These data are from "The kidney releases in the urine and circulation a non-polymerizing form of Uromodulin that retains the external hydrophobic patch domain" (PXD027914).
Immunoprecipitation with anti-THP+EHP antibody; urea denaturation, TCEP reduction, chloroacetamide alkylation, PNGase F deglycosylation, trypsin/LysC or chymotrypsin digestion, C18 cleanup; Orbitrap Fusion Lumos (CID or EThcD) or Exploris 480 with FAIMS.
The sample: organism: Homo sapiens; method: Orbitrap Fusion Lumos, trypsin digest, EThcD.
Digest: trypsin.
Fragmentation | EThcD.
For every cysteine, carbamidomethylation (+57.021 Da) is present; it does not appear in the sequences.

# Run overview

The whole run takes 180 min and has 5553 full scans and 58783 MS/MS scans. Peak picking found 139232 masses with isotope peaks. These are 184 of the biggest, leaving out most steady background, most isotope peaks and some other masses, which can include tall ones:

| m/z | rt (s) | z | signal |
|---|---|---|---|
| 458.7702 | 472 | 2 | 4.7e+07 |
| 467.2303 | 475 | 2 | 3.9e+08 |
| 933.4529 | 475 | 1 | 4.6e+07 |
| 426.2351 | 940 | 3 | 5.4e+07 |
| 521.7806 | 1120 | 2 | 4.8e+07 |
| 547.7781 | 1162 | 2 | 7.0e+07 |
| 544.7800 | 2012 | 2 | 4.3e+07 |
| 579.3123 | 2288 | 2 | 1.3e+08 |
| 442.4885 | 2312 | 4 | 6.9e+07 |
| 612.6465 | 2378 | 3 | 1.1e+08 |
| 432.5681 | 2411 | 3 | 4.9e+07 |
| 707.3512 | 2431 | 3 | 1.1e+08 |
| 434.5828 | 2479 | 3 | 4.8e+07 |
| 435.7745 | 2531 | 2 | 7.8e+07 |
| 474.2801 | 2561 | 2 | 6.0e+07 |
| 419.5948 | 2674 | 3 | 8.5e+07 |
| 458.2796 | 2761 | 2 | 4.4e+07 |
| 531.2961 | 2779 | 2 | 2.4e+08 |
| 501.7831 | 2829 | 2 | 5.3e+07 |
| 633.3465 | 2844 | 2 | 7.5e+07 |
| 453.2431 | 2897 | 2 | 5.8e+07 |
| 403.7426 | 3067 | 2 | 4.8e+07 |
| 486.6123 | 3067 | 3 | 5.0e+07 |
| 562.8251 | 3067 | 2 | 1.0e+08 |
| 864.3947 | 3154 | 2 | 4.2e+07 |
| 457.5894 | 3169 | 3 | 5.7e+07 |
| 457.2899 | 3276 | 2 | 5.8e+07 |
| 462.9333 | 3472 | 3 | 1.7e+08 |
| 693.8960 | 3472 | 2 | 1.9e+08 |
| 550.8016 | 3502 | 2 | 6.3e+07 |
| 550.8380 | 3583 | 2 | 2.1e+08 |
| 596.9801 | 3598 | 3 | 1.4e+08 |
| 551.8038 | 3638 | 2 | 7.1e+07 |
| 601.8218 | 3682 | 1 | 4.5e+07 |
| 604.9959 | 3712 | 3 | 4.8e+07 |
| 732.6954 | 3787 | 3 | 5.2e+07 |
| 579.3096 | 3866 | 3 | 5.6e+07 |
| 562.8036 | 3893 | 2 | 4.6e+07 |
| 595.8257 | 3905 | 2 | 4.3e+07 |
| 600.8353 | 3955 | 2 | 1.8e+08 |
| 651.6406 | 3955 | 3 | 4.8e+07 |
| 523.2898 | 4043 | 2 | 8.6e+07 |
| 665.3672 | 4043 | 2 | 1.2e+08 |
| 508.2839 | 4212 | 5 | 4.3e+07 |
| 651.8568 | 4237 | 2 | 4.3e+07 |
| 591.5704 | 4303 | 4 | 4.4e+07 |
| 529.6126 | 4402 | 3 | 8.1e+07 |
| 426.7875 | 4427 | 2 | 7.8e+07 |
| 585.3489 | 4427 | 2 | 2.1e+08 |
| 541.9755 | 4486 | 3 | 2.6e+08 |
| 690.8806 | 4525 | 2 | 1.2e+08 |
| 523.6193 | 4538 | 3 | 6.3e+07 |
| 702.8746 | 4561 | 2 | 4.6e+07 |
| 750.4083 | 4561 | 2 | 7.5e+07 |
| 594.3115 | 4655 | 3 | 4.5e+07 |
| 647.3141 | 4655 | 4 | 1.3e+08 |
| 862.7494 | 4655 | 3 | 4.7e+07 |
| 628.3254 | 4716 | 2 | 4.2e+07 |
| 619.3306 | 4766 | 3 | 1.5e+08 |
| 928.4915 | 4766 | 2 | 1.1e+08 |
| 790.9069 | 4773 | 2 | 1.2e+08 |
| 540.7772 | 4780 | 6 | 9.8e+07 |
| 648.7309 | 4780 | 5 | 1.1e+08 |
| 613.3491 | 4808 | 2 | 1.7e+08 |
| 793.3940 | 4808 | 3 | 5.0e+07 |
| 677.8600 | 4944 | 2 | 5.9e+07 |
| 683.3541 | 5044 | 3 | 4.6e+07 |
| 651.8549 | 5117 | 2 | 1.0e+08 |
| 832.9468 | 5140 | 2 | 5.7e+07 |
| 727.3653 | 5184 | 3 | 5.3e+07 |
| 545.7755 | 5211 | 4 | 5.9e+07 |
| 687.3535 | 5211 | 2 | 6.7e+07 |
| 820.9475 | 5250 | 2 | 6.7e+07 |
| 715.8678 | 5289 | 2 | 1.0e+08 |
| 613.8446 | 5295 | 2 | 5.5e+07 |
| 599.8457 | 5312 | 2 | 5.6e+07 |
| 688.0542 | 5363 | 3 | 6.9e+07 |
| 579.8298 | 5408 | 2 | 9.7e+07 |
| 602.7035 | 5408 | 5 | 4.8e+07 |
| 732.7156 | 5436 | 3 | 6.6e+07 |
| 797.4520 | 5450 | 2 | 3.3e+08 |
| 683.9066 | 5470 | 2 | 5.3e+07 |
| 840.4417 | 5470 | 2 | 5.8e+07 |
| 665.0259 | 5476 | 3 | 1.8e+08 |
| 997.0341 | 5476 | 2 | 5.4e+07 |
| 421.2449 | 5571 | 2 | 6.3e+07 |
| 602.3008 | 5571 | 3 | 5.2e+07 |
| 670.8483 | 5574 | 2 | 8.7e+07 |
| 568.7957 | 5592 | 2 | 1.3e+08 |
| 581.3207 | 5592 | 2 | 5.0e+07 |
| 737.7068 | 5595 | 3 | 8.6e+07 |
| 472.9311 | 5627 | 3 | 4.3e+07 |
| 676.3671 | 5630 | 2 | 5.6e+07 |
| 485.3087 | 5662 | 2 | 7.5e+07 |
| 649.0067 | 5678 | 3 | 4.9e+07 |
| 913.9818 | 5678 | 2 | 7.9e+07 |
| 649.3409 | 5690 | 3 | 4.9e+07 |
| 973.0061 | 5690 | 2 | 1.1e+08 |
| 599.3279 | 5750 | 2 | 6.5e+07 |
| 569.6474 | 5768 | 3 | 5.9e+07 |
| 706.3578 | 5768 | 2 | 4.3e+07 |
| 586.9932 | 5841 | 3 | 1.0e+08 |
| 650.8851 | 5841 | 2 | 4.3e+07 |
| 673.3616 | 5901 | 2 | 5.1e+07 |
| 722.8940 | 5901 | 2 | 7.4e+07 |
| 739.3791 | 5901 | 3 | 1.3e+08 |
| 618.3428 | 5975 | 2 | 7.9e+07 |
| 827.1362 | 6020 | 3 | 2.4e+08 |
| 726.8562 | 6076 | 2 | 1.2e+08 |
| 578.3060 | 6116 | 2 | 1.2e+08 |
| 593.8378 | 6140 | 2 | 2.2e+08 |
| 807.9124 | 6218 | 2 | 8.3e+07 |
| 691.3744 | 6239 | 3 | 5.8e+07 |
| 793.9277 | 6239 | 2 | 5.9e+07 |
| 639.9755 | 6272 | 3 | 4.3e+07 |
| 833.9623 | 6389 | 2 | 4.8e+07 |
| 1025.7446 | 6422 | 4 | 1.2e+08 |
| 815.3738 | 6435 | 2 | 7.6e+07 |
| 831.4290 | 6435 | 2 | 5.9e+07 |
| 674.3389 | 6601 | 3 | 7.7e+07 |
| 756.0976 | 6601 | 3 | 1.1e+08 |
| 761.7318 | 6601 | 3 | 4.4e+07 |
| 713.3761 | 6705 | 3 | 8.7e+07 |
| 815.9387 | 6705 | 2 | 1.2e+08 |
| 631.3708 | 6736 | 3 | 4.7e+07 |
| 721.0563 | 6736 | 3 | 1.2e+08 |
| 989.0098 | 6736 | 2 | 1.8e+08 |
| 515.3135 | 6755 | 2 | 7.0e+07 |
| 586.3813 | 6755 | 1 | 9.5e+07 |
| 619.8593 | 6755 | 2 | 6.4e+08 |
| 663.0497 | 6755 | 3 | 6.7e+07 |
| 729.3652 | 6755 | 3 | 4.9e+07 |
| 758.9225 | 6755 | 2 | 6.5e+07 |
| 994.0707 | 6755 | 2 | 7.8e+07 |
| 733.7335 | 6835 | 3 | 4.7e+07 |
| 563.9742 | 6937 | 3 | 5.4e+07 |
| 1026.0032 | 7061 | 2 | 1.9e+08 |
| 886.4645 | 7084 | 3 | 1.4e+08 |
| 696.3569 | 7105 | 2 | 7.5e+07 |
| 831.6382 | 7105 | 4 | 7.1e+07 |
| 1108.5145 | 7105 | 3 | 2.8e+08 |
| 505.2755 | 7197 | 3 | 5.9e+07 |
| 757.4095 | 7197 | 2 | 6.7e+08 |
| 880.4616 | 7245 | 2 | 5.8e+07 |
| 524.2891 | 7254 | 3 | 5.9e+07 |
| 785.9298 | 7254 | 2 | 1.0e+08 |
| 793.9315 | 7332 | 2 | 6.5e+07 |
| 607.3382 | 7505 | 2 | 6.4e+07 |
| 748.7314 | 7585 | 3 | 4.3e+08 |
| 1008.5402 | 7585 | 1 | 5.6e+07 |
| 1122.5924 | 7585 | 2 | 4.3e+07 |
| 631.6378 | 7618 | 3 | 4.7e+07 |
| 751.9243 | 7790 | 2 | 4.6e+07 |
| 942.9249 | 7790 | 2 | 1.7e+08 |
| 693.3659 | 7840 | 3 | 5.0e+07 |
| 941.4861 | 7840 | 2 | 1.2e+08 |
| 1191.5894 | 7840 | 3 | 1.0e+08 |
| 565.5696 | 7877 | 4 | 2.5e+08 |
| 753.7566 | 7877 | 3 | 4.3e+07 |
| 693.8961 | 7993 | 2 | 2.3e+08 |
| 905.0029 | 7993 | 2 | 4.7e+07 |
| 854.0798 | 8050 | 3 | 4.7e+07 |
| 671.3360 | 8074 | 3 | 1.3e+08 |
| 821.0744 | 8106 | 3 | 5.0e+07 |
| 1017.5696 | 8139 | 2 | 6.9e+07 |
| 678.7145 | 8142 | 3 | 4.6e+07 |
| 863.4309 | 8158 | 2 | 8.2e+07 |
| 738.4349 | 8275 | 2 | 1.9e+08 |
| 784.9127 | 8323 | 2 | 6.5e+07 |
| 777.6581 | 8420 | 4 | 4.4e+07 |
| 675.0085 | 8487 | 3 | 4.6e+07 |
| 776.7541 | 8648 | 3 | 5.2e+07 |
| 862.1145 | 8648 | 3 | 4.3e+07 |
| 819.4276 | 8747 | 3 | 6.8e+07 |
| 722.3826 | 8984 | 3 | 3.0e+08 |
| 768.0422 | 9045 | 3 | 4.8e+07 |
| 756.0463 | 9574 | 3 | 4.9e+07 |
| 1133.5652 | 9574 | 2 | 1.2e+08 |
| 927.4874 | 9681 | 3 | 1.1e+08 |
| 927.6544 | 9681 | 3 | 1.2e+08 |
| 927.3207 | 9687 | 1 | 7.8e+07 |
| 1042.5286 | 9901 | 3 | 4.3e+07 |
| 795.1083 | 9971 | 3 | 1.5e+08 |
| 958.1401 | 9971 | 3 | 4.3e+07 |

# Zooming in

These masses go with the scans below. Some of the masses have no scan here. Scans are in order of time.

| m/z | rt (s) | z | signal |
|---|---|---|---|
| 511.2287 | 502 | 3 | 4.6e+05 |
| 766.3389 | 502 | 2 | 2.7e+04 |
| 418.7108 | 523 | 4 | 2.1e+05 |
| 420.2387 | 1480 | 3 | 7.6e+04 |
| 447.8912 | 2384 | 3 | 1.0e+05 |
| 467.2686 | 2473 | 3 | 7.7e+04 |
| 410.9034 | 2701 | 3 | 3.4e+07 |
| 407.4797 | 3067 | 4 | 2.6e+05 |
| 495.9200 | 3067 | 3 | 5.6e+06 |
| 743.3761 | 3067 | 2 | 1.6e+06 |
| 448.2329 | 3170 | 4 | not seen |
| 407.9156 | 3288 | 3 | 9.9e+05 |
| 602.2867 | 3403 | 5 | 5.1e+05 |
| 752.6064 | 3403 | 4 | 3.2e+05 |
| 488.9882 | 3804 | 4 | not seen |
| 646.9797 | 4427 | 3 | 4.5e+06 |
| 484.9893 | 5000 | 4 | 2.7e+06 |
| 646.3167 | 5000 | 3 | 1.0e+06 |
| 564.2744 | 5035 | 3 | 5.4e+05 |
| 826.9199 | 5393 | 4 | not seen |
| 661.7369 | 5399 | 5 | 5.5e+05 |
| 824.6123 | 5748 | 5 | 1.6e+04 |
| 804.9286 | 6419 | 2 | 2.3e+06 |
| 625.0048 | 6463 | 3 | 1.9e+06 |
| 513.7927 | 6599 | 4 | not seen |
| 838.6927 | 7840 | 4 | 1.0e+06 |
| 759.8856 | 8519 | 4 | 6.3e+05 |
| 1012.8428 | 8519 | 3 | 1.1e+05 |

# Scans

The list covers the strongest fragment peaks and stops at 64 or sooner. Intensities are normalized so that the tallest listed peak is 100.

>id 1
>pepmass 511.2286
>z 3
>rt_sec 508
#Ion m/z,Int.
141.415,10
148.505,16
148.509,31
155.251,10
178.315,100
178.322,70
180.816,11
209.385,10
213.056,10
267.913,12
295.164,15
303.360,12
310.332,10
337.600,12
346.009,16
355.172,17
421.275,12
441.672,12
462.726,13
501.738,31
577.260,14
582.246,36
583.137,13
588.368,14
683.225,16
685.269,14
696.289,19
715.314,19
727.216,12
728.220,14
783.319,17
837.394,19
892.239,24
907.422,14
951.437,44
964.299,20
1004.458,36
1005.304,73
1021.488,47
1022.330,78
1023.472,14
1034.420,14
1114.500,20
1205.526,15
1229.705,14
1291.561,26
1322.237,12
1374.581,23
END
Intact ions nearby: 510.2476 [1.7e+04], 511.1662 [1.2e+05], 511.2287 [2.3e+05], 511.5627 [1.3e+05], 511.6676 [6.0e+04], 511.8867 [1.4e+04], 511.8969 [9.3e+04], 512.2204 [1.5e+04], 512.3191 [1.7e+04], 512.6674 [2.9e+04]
What each peak is:
  582.246 z4
  696.289 z5
  783.319 z6
  1034.420 z8
  1291.561 z11
  837.394 c8
  951.437 c9
  1114.500 c10
  1374.581 c12
  1205.526 z10+H
Sequence: SHSIGHNSNYMER
Probability: 99%

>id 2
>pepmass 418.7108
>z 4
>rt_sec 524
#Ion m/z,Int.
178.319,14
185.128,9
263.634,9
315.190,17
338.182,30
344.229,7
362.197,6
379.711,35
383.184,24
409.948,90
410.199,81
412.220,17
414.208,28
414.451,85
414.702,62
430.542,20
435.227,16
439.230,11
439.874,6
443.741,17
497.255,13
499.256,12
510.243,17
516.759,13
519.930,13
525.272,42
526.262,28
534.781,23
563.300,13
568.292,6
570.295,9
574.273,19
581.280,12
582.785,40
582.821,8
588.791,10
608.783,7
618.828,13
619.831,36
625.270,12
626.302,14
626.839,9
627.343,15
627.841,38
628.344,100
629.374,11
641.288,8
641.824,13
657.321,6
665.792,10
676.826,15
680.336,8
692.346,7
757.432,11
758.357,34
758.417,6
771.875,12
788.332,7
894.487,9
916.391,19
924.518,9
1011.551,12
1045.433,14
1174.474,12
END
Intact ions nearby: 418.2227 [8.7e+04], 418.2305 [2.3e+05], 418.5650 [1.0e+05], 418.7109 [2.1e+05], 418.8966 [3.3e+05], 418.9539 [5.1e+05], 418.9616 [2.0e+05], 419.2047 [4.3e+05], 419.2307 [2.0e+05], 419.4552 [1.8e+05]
What each peak is:
  519.930 y14+++
  497.255 z4
  568.292 z10++
  641.824 z11++
  692.346 z12++
  680.336 c8
  588.791 c12++
  657.321 c13++
  771.875 c15++
  414.208 p-H2O++++
  414.451 p-NH3++++
  414.702 p-NH3++++ isotope
Sequence: GGGTTFAARPQDHTQK
Probability: 99%

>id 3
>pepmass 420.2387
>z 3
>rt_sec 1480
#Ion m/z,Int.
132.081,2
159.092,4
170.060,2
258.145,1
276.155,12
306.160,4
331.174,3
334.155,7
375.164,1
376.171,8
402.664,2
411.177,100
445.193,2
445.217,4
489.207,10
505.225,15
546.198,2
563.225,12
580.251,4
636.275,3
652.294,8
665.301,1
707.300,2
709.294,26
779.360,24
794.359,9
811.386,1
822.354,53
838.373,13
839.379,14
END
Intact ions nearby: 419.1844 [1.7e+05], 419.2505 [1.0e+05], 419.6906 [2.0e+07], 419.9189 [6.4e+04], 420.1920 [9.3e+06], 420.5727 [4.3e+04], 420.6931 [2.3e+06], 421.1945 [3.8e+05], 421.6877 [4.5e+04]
What each peak is:
  258.145 b3
Sequence: GISKLELNEQK
Probability: 60%
Competing matches: another sequence or form (40%)

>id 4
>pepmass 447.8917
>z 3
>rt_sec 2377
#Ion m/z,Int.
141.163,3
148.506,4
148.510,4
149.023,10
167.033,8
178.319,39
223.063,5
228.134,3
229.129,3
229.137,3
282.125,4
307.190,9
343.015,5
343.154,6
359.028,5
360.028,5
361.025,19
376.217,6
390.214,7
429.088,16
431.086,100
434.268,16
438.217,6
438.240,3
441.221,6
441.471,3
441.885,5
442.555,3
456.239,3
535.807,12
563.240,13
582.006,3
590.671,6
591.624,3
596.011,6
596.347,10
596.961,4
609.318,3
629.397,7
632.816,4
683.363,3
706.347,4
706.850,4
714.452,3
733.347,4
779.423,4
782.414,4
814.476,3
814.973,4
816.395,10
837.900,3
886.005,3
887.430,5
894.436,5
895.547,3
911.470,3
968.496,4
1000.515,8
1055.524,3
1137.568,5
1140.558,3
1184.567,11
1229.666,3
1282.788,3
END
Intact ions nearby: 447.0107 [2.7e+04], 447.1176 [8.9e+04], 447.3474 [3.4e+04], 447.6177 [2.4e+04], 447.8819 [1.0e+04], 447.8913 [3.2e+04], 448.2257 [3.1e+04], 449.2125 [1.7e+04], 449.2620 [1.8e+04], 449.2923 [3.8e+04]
What each peak is:
  563.240 y5
  282.125 y5++
  733.347 y7
  816.395 z8
  887.430 z9
  1000.515 z10
  1137.568 z11
  609.318 b6
  779.423 b8
  390.214 b8++
  894.436 b9
  343.154 c3
  456.239 c4
  683.363 c7
  911.470 c9
  968.496 c10
  1055.524 c11
  1184.567 c12
  441.885 p-H2O+++
  228.134 int AVG
Sequence: MGHIAVGLDGSER
Probability: 99%

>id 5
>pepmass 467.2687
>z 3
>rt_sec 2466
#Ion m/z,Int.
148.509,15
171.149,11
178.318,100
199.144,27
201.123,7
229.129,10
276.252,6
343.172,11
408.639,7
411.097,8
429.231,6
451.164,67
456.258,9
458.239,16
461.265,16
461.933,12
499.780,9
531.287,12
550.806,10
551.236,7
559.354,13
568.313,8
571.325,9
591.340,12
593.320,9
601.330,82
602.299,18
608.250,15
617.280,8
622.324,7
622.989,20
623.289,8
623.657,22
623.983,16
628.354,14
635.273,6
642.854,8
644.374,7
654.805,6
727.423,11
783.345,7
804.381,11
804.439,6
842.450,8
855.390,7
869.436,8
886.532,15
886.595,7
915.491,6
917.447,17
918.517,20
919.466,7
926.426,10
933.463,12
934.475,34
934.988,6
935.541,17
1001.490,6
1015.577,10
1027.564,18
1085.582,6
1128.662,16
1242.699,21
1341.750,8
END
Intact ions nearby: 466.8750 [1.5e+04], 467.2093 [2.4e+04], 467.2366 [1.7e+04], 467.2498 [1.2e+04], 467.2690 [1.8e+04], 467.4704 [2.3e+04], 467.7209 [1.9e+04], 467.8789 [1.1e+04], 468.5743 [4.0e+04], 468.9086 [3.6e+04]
What each peak is:
  531.287 y4
  644.374 y5
  915.491 y8
  550.806 y10++
  601.330 y11++
  628.354 z5
  727.423 z6
  842.450 z7
  1027.564 z9
  593.320 z11++
  642.854 z12++
  199.144 b2
  499.780 b10++
  559.354 c6
  886.532 c9
  1015.577 c10
  1128.662 c11
  1242.699 c12
  171.149 a2
  461.265 p-H2O+++
Sequence: VVTGKGDVLELNR
Probability: 99%

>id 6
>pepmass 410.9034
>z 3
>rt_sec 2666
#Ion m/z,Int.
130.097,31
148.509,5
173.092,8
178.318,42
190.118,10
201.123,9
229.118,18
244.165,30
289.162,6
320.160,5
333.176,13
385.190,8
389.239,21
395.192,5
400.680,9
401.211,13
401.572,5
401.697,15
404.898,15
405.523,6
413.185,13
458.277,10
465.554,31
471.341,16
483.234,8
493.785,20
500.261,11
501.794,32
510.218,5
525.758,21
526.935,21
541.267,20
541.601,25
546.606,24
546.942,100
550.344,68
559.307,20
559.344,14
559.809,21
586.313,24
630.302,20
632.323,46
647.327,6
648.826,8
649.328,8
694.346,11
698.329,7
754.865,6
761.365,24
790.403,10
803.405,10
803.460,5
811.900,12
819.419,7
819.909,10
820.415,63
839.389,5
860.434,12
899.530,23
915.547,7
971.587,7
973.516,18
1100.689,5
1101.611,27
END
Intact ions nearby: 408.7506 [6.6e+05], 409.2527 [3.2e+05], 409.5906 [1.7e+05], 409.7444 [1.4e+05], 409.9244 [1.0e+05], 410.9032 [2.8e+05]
What each peak is:
  915.547 y8
  458.277 y8++
  501.794 y9++
  559.307 y10++
  130.097 z2++
  471.341 z4
  899.530 z8
  493.785 z9++
  229.118 b2
  333.176 c3
  632.323 c6
  761.365 c7
  860.434 c8
  973.516 c9
  1101.611 c10
  201.123 a2
  404.898 p-H2O+++
  559.809 y10++ isotope
Sequence: LDSAVEEVIKK
Probability: 99%

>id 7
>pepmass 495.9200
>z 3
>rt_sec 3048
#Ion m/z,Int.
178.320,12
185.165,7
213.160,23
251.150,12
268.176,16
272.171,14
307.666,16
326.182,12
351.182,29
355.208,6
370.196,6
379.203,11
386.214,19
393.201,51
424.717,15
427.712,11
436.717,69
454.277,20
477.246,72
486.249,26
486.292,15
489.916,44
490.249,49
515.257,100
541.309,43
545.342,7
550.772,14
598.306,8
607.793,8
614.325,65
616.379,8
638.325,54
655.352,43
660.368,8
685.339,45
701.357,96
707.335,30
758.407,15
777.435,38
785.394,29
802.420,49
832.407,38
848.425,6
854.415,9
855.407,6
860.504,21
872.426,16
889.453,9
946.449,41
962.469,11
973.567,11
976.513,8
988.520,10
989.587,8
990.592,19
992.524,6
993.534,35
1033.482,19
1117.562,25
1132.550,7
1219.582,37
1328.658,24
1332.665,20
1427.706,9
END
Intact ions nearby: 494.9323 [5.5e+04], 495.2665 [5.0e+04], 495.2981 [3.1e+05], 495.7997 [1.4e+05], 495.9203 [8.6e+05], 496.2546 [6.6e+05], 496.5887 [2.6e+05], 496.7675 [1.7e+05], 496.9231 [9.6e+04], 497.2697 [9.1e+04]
What each peak is:
  272.171 y2
  386.214 y3
  515.257 y4
  614.325 y5
  307.666 y5++
  701.357 y6
  351.182 y6++
  848.425 y7
  424.717 y7++
  962.469 y8
  370.196 z3
  598.306 z5
  685.339 z6
  832.407 z7
  946.449 z8
  1033.482 z9
  1132.550 z10
  1219.582 z11
  1332.665 z12
  251.150 b2
  638.325 b6
  785.394 b7
  393.201 b7++
  872.426 b8
  436.717 b8++
  486.249 b9++
  550.772 b10++
  607.793 b11++
  268.176 c2
  355.208 c3
  454.277 c4
  541.309 c5
  655.352 c6
  802.420 c7
  889.453 c8
  988.520 c9
  1117.562 c10
  1328.658 c12
  854.415 b8-H2O
  855.407 b8-NH3
  427.712 b8-H2O++
  477.246 b9-H2O++
  489.916 p-H2O+++
  490.249 p-NH3+++
Sequence: HLSVSNFSVENPR
Probability: 99%

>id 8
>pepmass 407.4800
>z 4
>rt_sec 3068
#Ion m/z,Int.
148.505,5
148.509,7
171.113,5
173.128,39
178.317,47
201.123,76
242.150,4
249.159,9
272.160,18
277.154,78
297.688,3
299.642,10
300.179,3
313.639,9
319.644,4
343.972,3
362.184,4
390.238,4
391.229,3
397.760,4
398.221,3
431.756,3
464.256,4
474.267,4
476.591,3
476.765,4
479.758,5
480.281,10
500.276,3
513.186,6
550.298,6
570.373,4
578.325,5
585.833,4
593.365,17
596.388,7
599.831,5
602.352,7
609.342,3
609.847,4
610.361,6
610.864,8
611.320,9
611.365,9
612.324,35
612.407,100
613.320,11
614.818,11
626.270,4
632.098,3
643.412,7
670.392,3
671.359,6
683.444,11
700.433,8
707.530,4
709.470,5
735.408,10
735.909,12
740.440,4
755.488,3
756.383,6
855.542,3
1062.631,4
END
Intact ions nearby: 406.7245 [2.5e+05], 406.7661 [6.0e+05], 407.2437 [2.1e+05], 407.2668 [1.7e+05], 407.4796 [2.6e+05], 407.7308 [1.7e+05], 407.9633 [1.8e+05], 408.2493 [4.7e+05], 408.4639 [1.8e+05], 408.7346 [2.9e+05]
What each peak is:
  479.758 y7++
  585.833 y9++
  476.591 y12+++
  474.267 c5
  476.765 c9++
  550.298 c10++
  614.818 c11++
  671.359 c12++
  735.408 c13++
  735.909 c13++ isotope
Sequence: AKAADVLEHFELKR
Probability: 15%
Competing matches: AKAADVIEHFELKR (15%); another sequence or form (70%)
These differ only by I and L, which have the same mass.

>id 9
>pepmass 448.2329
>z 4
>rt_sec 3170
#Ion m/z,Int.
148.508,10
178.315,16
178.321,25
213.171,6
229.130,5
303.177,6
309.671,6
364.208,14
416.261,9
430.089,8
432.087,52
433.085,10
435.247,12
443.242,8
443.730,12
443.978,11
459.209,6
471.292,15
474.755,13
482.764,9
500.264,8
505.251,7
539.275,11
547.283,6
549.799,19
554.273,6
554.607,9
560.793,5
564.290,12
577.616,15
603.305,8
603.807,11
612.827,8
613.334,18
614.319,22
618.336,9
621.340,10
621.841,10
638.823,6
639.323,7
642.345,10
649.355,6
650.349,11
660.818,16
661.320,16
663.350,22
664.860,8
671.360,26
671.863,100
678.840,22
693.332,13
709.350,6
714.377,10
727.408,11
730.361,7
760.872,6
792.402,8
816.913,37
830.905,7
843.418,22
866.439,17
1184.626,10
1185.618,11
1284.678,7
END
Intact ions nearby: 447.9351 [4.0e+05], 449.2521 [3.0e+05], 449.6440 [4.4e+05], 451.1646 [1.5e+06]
What each peak is:
  709.350 y5
  482.764 y7++
  547.283 y8++
  435.247 z3
  564.290 z4
  693.332 z5
  792.402 z6
  474.755 z7++
  539.275 z8++
  603.305 z9++
  660.818 z10++
  830.905 z13++
  554.273 z13+++
  471.292 c4
  714.377 c6
  843.418 c7
  500.264 c8++
  549.799 c9++
  614.319 c10++
  678.840 c11++
  816.913 c13++
  661.320 b11-H2O++
  443.730 p-H2O++++
  443.978 p-NH3++++
  554.607 z13+++ isotope
  603.807 z9++ isotope
Sequence: LKPDDQERVEEYLR
Probability: 99%

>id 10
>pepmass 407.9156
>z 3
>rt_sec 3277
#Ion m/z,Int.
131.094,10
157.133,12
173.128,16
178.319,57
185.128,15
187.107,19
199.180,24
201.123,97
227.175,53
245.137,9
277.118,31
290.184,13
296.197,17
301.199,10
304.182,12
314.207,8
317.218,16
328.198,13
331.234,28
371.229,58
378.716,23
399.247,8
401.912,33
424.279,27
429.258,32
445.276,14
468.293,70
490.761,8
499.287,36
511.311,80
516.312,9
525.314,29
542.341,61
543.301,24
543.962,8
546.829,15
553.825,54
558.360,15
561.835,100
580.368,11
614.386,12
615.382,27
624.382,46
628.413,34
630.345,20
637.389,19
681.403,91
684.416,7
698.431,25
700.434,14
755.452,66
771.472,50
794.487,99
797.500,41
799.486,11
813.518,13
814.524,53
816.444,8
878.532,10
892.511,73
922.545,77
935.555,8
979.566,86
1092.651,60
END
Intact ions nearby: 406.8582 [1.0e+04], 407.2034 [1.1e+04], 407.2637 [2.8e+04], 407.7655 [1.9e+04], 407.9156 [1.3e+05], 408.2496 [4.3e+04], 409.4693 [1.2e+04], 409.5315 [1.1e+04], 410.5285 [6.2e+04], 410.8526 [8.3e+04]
What each peak is:
  317.218 y3
  445.276 y4
  558.360 y5
  615.382 y6
  771.472 y8
  511.311 y10++
  561.835 y11++
  131.094 z1
  301.199 z3
  429.258 z4
  542.341 z5
  698.431 z7
  755.452 z8
  892.511 z9
  553.825 z11++
  201.123 b2
  314.207 b3
  304.182 b6++
  331.234 c3
  468.293 c4
  525.314 c5
  624.382 c6
  681.403 c7
  794.487 c8
  922.545 c9
  979.566 c10
  1092.651 c11
  546.829 c11++
  296.197 b3-H2O
  173.128 a2
  401.912 p-H2O+++
Sequence: VTIHGVGLQGLK
Probability: 99%

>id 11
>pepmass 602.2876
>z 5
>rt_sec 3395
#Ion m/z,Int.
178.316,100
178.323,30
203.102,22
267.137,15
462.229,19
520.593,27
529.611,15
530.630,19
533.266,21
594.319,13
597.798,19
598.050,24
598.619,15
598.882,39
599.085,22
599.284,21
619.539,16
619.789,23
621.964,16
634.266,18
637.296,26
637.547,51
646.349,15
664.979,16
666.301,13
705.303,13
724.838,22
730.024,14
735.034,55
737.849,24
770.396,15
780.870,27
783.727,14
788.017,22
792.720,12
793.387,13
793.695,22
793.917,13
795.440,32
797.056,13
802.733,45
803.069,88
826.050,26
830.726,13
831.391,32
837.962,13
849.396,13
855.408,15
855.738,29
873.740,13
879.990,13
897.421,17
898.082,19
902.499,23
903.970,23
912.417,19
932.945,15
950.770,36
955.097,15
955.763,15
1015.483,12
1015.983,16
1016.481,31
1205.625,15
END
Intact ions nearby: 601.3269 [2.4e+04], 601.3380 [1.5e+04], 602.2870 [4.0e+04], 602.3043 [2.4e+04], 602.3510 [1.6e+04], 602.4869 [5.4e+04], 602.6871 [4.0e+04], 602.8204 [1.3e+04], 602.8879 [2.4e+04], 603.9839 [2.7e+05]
What each peak is:
  462.229 y4
  533.266 y5
  267.137 y5++
  646.349 y6
  793.387 z7
  724.838 z13++
  621.964 z17+++
  664.979 z18+++
  830.726 z23+++
  873.740 z24+++
  955.097 z26+++
  788.017 b21+++
  849.396 b23+++
  634.266 c5
  705.303 c6
  1016.481 c9
  666.301 c12++
  780.870 c14++
  1015.483 c18++
  793.695 c21+++
  831.391 c22+++
  898.082 c24+++
  950.770 c26+++
  598.882 p-NH3^5
  599.085 p-NH3^5 isotope
  599.284 p-NH3^5 2nd isotope
  1015.983 c18++ isotope
Sequence: KEDEDALPTEADKTKPEDDAYLAETGR
Probability: 99%

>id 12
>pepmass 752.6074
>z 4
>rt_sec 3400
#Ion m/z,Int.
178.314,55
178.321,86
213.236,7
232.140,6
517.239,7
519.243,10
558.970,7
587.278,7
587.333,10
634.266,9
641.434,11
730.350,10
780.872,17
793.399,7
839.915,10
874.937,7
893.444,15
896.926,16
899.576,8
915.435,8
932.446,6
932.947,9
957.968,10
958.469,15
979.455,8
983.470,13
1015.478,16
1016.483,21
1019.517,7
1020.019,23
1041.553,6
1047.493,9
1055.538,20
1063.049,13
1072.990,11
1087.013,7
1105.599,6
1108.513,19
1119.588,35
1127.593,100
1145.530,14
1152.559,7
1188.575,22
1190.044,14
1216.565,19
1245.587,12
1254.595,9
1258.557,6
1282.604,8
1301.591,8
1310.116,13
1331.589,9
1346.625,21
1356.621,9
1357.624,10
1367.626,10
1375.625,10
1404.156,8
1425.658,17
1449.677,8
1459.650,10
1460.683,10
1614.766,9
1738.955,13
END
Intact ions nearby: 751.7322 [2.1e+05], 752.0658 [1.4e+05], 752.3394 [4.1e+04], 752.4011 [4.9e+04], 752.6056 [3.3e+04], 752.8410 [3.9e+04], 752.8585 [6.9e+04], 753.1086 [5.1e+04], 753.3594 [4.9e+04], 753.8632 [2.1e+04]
Same neutral mass as scan 11, at another charge and at about the same time. Shared peaks include scan 11's c5, c9, c14++, c18++ and z7.
What each peak is:
  232.140 y2
  1375.625 y25++
  793.399 z7
  979.455 z9
  896.926 z16++
  932.446 z17++
  1047.493 z19++
  1152.559 z21++
  1245.587 z23++
  1310.116 z24++
  1367.626 z25++
  519.243 c4
  634.266 c5
  915.435 c8
  1016.483 c9
  1145.530 c10
  1216.565 c11
  1331.589 c12
  730.350 c13++
  780.872 c14++
  893.444 c16++
  957.968 c17++
  1015.478 c18++
  1072.990 c19++
  1108.513 c20++
  1190.044 c21++
  1346.625 c24++
  1425.658 c26++
  1449.677 z13+H
  932.947 z17++ isotope
  958.469 c17++ isotope
Sequence: KEDEDALPTEADKTKPEDDAYLAETGR
Probability: 98%

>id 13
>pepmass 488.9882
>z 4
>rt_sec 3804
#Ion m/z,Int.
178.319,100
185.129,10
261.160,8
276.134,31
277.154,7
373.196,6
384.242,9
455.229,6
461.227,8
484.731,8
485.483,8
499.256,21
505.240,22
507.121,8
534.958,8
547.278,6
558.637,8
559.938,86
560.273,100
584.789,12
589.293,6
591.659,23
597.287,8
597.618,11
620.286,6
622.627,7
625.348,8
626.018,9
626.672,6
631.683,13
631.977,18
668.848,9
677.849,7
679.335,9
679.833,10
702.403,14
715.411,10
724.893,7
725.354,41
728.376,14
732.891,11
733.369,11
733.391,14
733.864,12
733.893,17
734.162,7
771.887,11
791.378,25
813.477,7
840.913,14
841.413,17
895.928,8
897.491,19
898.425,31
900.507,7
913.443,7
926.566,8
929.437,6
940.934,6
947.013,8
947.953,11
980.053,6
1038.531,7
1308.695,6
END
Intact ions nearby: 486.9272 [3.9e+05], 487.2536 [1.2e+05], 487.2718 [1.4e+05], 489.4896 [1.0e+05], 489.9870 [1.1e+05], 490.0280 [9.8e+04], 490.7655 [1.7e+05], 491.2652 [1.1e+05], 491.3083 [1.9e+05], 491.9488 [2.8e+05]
What each peak is:
  499.256 y9++
  733.369 y13++
  559.938 y15+++
  373.196 z3
  597.287 z5
  725.354 z13++
  276.134 b2
  505.240 c4
  679.335 c12++
  791.378 c14++
  840.913 c15++
  898.425 c16++
  484.731 p-NH3++++
  560.273 y15+++ isotope
  679.833 c12++ isotope
  733.864 y13++ isotope
  841.413 c15++ isotope
Sequence: FQPDAIM[+15.9949]HLAAESHVDR
Probability: 90%

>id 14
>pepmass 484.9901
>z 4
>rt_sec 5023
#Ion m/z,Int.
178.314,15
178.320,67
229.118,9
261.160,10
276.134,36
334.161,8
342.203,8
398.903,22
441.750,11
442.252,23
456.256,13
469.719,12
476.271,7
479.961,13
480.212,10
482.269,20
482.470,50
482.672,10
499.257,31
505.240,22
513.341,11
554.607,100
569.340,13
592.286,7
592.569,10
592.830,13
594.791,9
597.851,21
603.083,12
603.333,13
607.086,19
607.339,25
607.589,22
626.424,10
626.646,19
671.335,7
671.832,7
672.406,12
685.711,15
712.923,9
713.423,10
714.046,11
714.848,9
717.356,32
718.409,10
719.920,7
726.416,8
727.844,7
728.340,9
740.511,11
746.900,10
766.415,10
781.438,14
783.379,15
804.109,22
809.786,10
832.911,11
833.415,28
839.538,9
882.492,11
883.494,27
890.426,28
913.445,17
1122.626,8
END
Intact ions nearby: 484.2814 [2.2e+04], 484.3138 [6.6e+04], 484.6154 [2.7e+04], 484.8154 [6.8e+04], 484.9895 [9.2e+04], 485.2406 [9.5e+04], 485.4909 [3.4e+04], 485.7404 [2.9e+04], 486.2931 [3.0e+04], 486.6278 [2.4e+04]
Relative to scan 13, the neutral mass is about 15.99 Da lighter. Recurring here: scan 13's b2, c4 and y9++. Shifted by that mass, divided by the ion's charge: scan 13's c12++ to 671.335, c14++ to 783.379, c15++ to 832.911, c16++ to 890.426, y15+++ to 554.607.
What each peak is:
  499.257 y9++
  554.607 y15+++
  717.356 z13++
  276.134 b2
  505.240 c4
  671.335 c12++
  714.848 c13++
  783.379 c14++
  832.911 c15++
  890.426 c16++
  671.832 c12++ isotope
Sequence: FQPDAIMHLAAESHVDR
Probability: 99%

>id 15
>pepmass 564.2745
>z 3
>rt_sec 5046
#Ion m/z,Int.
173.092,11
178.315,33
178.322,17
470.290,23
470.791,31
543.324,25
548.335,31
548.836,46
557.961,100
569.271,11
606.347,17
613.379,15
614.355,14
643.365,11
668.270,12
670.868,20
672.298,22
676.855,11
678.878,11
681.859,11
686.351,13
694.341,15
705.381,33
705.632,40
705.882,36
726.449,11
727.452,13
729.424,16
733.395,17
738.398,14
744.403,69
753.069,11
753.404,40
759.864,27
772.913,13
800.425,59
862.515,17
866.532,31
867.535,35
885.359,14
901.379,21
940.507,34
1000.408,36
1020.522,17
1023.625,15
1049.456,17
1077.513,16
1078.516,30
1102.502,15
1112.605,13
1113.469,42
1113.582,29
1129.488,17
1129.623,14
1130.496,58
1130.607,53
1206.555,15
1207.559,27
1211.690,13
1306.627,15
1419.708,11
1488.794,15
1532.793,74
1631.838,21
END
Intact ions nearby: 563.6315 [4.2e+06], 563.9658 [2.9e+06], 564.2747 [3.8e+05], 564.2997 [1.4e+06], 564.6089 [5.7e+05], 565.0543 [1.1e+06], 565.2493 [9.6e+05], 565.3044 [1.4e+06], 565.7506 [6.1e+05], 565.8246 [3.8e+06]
What each peak is:
  759.864 y13++
  643.365 z6
  1020.522 z9
  694.341 z12++
  173.092 b2
  672.298 c6
  1049.456 c9
Sequence: TADGFYEFTDIAGKR
Probability: 90%

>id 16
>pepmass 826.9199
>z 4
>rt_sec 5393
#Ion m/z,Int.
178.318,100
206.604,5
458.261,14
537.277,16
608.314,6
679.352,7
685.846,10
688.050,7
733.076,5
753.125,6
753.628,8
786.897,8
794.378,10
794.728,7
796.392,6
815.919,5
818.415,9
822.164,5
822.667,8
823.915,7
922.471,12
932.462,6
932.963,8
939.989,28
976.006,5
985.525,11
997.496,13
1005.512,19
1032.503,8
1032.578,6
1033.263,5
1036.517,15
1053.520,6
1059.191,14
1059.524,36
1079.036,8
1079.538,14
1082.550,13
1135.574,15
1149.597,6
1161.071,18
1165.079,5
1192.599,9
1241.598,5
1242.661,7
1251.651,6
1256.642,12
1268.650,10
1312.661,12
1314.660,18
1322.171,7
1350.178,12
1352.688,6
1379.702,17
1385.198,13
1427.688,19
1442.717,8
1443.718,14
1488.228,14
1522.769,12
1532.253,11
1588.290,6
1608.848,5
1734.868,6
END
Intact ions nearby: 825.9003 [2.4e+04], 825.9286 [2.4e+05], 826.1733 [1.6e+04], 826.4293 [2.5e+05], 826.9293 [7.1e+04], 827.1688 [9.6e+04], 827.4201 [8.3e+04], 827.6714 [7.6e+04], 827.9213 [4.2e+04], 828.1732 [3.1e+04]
What each peak is:
  1005.512 y18++
  1322.171 y23++
  985.525 z9
  1242.661 z11
  939.989 z17++
  997.496 z18++
  1079.036 z19++
  1135.574 z20++
  1192.599 z21++
  1256.642 z22++
  1385.198 z25++
  1053.520 b29+++
  537.277 c5
  608.314 c6
  679.352 c7
  794.378 c8
  922.471 c9
  1036.517 c10
  1149.597 c11
  1312.661 c12
  1427.688 c13
  1734.868 c16
  932.462 c17++
  1032.503 c19++
  1161.071 c21++
  1379.702 c25++
  1488.228 c27++
  1588.290 c29++
  1059.191 c29+++
  822.667 p-NH3++++
  932.963 c17++ isotope
  1059.524 c29+++ isotope
  1079.538 z19++ isotope
Sequence: IHPGDAADKNLYDLPPEEAKEIPQVCGSLK
Probability: 99%

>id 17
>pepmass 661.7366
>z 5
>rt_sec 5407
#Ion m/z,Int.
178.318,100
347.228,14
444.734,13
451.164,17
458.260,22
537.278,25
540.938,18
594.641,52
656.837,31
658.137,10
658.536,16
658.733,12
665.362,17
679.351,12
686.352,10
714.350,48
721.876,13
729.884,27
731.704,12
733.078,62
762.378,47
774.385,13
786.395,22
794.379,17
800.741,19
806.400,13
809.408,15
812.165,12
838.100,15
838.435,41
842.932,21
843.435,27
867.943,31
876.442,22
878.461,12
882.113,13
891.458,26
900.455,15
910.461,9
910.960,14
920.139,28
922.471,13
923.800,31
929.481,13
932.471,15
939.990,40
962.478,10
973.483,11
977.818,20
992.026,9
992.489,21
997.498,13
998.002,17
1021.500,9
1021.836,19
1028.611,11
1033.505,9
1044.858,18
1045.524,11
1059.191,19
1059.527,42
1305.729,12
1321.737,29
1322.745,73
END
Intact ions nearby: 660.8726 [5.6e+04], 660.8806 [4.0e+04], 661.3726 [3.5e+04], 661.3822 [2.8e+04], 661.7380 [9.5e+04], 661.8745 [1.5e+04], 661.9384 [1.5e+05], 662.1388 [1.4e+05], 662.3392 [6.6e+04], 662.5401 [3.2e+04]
Same neutral mass as scan 16, at another charge and at about the same time. Recurring here: scan 16's c5, c7, c8, c9, c17++, c29+++, z17++ and z18++.
What each peak is:
  347.228 y3
  444.734 y8++
  665.362 y12++
  729.884 y13++
  842.932 y15++
  891.458 y16++
  594.641 y16+++
  800.741 y21+++
  843.435 y22+++
  721.876 z13++
  786.395 z14++
  939.990 z17++
  997.498 z18++
  838.100 z22+++
  876.442 z23+++
  923.800 z25+++
  762.378 b14++
  540.938 b15+++
  806.400 b22+++
  537.278 c5
  679.351 c7
  794.379 c8
  922.471 c9
  656.837 c12++
  714.350 c13++
  867.943 c16++
  932.471 c17++
  774.385 c21+++
  920.139 c25+++
  973.483 c26+++
  992.489 c27+++
  1021.500 c28+++
  1059.191 c29+++
  658.137 p-H2O^5
  838.435 z22+++ isotope
  998.002 z18++ isotope
  1021.836 c28+++ isotope
  1059.527 c29+++ isotope
Sequence: IHPGDAADKNLYDLPPEEAKEIPQVCGSLK
Probability: 99%

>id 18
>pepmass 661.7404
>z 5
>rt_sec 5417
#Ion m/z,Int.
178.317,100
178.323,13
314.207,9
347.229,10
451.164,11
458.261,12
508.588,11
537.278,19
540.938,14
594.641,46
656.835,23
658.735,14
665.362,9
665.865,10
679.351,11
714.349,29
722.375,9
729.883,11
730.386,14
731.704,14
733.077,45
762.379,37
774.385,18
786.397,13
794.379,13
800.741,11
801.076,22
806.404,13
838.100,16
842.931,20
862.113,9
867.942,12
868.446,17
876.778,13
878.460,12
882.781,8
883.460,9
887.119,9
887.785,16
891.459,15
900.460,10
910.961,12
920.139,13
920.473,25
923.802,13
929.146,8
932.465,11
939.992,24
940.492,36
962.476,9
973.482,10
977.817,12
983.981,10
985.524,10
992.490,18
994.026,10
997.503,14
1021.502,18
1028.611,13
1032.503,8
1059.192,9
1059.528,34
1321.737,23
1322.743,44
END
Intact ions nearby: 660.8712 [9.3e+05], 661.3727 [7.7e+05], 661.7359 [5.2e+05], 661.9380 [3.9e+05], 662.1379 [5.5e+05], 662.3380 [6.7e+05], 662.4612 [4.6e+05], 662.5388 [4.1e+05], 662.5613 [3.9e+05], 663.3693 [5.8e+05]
The same neutral mass as scan 16, at another charge and at about the same time. Recurring here: that scan's c7, c8, c17++, c19++, c29+++, z9, z17++ and z18++.
What each peak is:
  347.229 y3
  665.362 y12++
  729.883 y13++
  842.931 y15++
  891.459 y16++
  594.641 y16+++
  800.741 y21+++
  929.146 y25+++
  985.524 z9
  786.397 z14++
  939.992 z17++
  997.503 z18++
  838.100 z22+++
  923.802 z25+++
  762.379 b14++
  508.588 b14+++
  540.938 b15+++
  806.404 b22+++
  537.278 c5
  679.351 c7
  794.379 c8
  656.835 c12++
  714.349 c13++
  867.942 c16++
  932.465 c17++
  1032.503 c19++
  774.385 c21+++
  887.119 c24+++
  920.139 c25+++
  973.482 c26+++
  992.490 c27+++
  1021.502 c28+++
  1059.192 c29+++
  665.865 y12++ isotope
  730.386 y13++ isotope
  801.076 y21+++ isotope
  868.446 c16++ isotope
  920.473 c25+++ isotope
  940.492 z17++ isotope
  1059.528 c29+++ isotope
Sequence: IHPGDAADKNLYDLPPEEAKEIPQVCGSLK
Probability: 90%

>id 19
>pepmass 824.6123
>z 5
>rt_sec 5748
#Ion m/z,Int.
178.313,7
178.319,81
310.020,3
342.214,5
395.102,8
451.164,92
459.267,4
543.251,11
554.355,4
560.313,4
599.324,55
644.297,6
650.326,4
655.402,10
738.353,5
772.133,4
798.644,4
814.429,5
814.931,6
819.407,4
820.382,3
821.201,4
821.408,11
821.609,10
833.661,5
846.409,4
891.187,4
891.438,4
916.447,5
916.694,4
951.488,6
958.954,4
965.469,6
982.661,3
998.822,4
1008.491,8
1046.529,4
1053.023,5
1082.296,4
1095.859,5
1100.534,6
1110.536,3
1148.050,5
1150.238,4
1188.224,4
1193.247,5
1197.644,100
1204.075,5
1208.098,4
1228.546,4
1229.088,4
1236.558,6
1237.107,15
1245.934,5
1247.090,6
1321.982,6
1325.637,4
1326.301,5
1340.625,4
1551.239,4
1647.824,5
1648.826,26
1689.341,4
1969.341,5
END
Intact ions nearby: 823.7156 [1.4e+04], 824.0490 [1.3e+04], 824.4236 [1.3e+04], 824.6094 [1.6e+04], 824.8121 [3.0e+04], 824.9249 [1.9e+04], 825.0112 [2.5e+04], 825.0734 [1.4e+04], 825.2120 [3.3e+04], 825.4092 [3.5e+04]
What each peak is: nothing assigned
Sequence: no peptide assigned

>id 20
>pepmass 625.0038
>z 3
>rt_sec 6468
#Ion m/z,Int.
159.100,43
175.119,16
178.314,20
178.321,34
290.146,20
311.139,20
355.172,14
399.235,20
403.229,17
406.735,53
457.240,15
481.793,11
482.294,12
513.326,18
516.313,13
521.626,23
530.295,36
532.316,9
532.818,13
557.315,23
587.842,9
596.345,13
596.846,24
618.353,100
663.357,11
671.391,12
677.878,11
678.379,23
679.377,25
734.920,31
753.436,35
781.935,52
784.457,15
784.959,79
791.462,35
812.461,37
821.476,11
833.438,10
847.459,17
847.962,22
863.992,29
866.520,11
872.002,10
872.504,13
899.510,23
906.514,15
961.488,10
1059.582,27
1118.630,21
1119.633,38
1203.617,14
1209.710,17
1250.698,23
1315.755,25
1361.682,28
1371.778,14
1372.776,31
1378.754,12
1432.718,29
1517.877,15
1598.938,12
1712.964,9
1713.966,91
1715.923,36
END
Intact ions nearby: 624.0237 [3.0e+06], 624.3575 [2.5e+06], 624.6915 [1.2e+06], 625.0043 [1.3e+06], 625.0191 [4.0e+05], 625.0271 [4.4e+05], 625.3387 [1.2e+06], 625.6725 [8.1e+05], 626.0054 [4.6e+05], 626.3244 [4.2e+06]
What each peak is:
  175.119 y1
  781.935 y15++
  521.626 y15+++
  159.100 z1
  513.326 z5
  671.391 z7
  1250.698 z12
  1378.754 z13
  847.459 z16++
  311.139 b2
  961.488 c8
  1203.617 c10
  1361.682 c12
  1432.718 c13
  1715.923 c16
  847.962 z16++ isotope
Sequence: YFPAQLSHLESAALIGR
Probability: 99%

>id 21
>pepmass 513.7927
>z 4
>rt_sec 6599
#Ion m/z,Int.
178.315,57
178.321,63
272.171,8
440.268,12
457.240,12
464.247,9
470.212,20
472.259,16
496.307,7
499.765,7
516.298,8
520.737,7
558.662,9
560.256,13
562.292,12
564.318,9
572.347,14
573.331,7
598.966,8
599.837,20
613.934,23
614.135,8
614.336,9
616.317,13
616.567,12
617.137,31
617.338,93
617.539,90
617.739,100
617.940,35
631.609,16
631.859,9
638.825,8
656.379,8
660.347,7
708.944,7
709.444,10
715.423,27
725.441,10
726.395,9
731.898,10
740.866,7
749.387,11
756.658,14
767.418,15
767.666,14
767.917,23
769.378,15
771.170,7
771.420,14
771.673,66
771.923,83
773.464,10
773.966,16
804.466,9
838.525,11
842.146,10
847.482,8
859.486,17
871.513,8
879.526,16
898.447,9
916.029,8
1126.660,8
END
What each peak is:
  272.171 y2
  656.379 y5
  472.259 y7++
  564.318 y9++
  599.837 y10++
  464.247 z7++
  499.765 z8++
  804.466 z14++
  871.513 c8
  1126.660 c11
  847.482 y15-NH3++
Sequence: RGQSLAQLALAWTLRDPR
Probability: 90%

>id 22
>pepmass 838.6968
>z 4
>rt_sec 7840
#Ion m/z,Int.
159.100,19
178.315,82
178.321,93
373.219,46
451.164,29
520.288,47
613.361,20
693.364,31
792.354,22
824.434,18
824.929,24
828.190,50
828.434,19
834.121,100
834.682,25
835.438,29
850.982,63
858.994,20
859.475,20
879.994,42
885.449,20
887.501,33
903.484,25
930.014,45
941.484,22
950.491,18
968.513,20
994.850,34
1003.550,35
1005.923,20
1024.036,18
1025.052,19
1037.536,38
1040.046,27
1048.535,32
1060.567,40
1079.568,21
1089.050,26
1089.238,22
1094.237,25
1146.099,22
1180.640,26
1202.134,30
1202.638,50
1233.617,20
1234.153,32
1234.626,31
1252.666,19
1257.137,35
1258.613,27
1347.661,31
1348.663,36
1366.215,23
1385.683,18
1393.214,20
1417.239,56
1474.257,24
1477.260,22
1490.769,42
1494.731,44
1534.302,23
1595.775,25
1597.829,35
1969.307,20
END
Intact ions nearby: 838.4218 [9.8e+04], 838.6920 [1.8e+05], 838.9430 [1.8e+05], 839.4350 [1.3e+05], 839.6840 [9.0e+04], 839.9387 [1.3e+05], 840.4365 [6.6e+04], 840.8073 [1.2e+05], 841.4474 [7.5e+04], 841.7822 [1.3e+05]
What each peak is:
  858.994 y15++
  887.501 y16++
  159.100 z1
  950.491 z8
  850.982 z15++
  930.014 z17++
  1003.550 z18++
  1060.567 z19++
  1417.239 z25++
  1490.769 z26++
  373.219 c3
  520.288 c4
  903.484 c7
  1233.617 c10
  1347.661 c11
  1494.731 c12
  1595.775 c13
  1089.050 c19++
  1202.134 c21++
  1477.260 c26++
  1597.829 c28++
  1202.638 c21++ isotope
  1348.663 c11 isotope
Sequence: NIQFFVHCIGNFTGKPELGIIQDHVALQR
Probability: 90%

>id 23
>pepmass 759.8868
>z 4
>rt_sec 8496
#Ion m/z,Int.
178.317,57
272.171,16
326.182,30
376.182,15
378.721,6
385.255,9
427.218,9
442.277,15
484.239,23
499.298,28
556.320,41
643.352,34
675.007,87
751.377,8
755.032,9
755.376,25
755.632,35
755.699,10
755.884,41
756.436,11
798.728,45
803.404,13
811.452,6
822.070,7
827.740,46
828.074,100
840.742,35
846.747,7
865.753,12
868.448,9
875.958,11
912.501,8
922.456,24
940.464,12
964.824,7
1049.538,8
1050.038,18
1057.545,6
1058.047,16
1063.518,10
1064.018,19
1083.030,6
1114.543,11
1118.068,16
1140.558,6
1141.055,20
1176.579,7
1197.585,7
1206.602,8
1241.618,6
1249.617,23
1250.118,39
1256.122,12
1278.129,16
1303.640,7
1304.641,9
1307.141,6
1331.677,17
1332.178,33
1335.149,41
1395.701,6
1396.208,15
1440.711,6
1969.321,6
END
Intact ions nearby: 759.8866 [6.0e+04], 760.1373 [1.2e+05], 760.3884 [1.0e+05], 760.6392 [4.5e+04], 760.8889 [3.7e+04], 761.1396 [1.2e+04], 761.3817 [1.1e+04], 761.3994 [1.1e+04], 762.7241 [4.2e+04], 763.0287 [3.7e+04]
What each peak is:
  272.171 y2
  385.255 y3
  442.277 y4
  499.298 y5
  556.320 y6
  643.352 y7
  756.436 y8
  378.721 y8++
  875.958 y18++
  811.452 z9
  912.501 z10
  1049.538 z21++
  1118.068 z22++
  1331.677 z25++
  1395.701 z26++
  1141.055 b20++
  1197.585 b21++
  798.728 b21+++
  827.740 b22+++
  846.747 b23+++
  865.753 b24+++
  922.456 b26+++
  376.182 c3
  803.404 c6
  940.464 c7
  1303.640 c10
  1063.518 c18++
  1249.617 c22++
  1278.129 c23++
  1335.149 c25++
  755.376 p-H2O++++
  755.632 p-NH3++++
  755.884 p-NH3++++ isotope
  828.074 b22+++ isotope
  1050.038 z21++ isotope
  1064.018 c18++ isotope
  1250.118 c22++ isotope
  1304.641 c10 isotope
  1332.178 z25++ isotope
  1396.208 z26++ isotope
Sequence: ETQLWQHIYSEIGHVSAETALSGGGLPR
Probability: 99%

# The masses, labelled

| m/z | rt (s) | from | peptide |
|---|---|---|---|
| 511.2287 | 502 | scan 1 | SHSIGHNSNYMER |
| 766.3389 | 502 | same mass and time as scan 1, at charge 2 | SHSIGHNSNYMER |
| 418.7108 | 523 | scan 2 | GGGTTFAARPQDHTQK |
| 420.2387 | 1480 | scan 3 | GISKLELNEQK (uncertain) |
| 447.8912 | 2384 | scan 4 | MGHIAVGLDGSER |
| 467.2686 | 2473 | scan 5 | VVTGKGDVLELNR |
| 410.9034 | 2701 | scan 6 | LDSAVEEVIKK |
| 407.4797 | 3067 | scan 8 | AKAADVLEHFELKR (only a guess) |
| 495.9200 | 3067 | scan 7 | HLSVSNFSVENPR |
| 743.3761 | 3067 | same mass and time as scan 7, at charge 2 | HLSVSNFSVENPR |
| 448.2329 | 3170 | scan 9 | LKPDDQERVEEYLR |
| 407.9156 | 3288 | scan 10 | VTIHGVGLQGLK |
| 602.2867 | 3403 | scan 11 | KEDEDALPTEADKTKPEDDAYLAETGR |
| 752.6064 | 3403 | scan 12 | KEDEDALPTEADKTKPEDDAYLAETGR |
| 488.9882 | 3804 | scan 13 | FQPDAIM[+15.9949]HLAAESHVDR |
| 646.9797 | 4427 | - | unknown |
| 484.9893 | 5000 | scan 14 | FQPDAIMHLAAESHVDR |
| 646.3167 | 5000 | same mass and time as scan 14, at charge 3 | FQPDAIMHLAAESHVDR |
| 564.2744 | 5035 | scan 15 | TADGFYEFTDIAGKR |
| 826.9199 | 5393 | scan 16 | IHPGDAADKNLYDLPPEEAKEIPQVCGSLK |
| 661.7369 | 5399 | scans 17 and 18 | IHPGDAADKNLYDLPPEEAKEIPQVCGSLK |
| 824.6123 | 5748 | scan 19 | unknown |
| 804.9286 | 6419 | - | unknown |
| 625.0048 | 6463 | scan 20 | YFPAQLSHLESAALIGR |
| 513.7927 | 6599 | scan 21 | RGQSLAQLALAWTLRDPR |
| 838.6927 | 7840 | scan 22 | NIQFFVHCIGNFTGKPELGIIQDHVALQR |
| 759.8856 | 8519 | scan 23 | ETQLWQHIYSEIGHVSAETALSGGGLPR |
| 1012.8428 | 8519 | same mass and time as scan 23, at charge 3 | ETQLWQHIYSEIGHVSAETALSGGGLPR |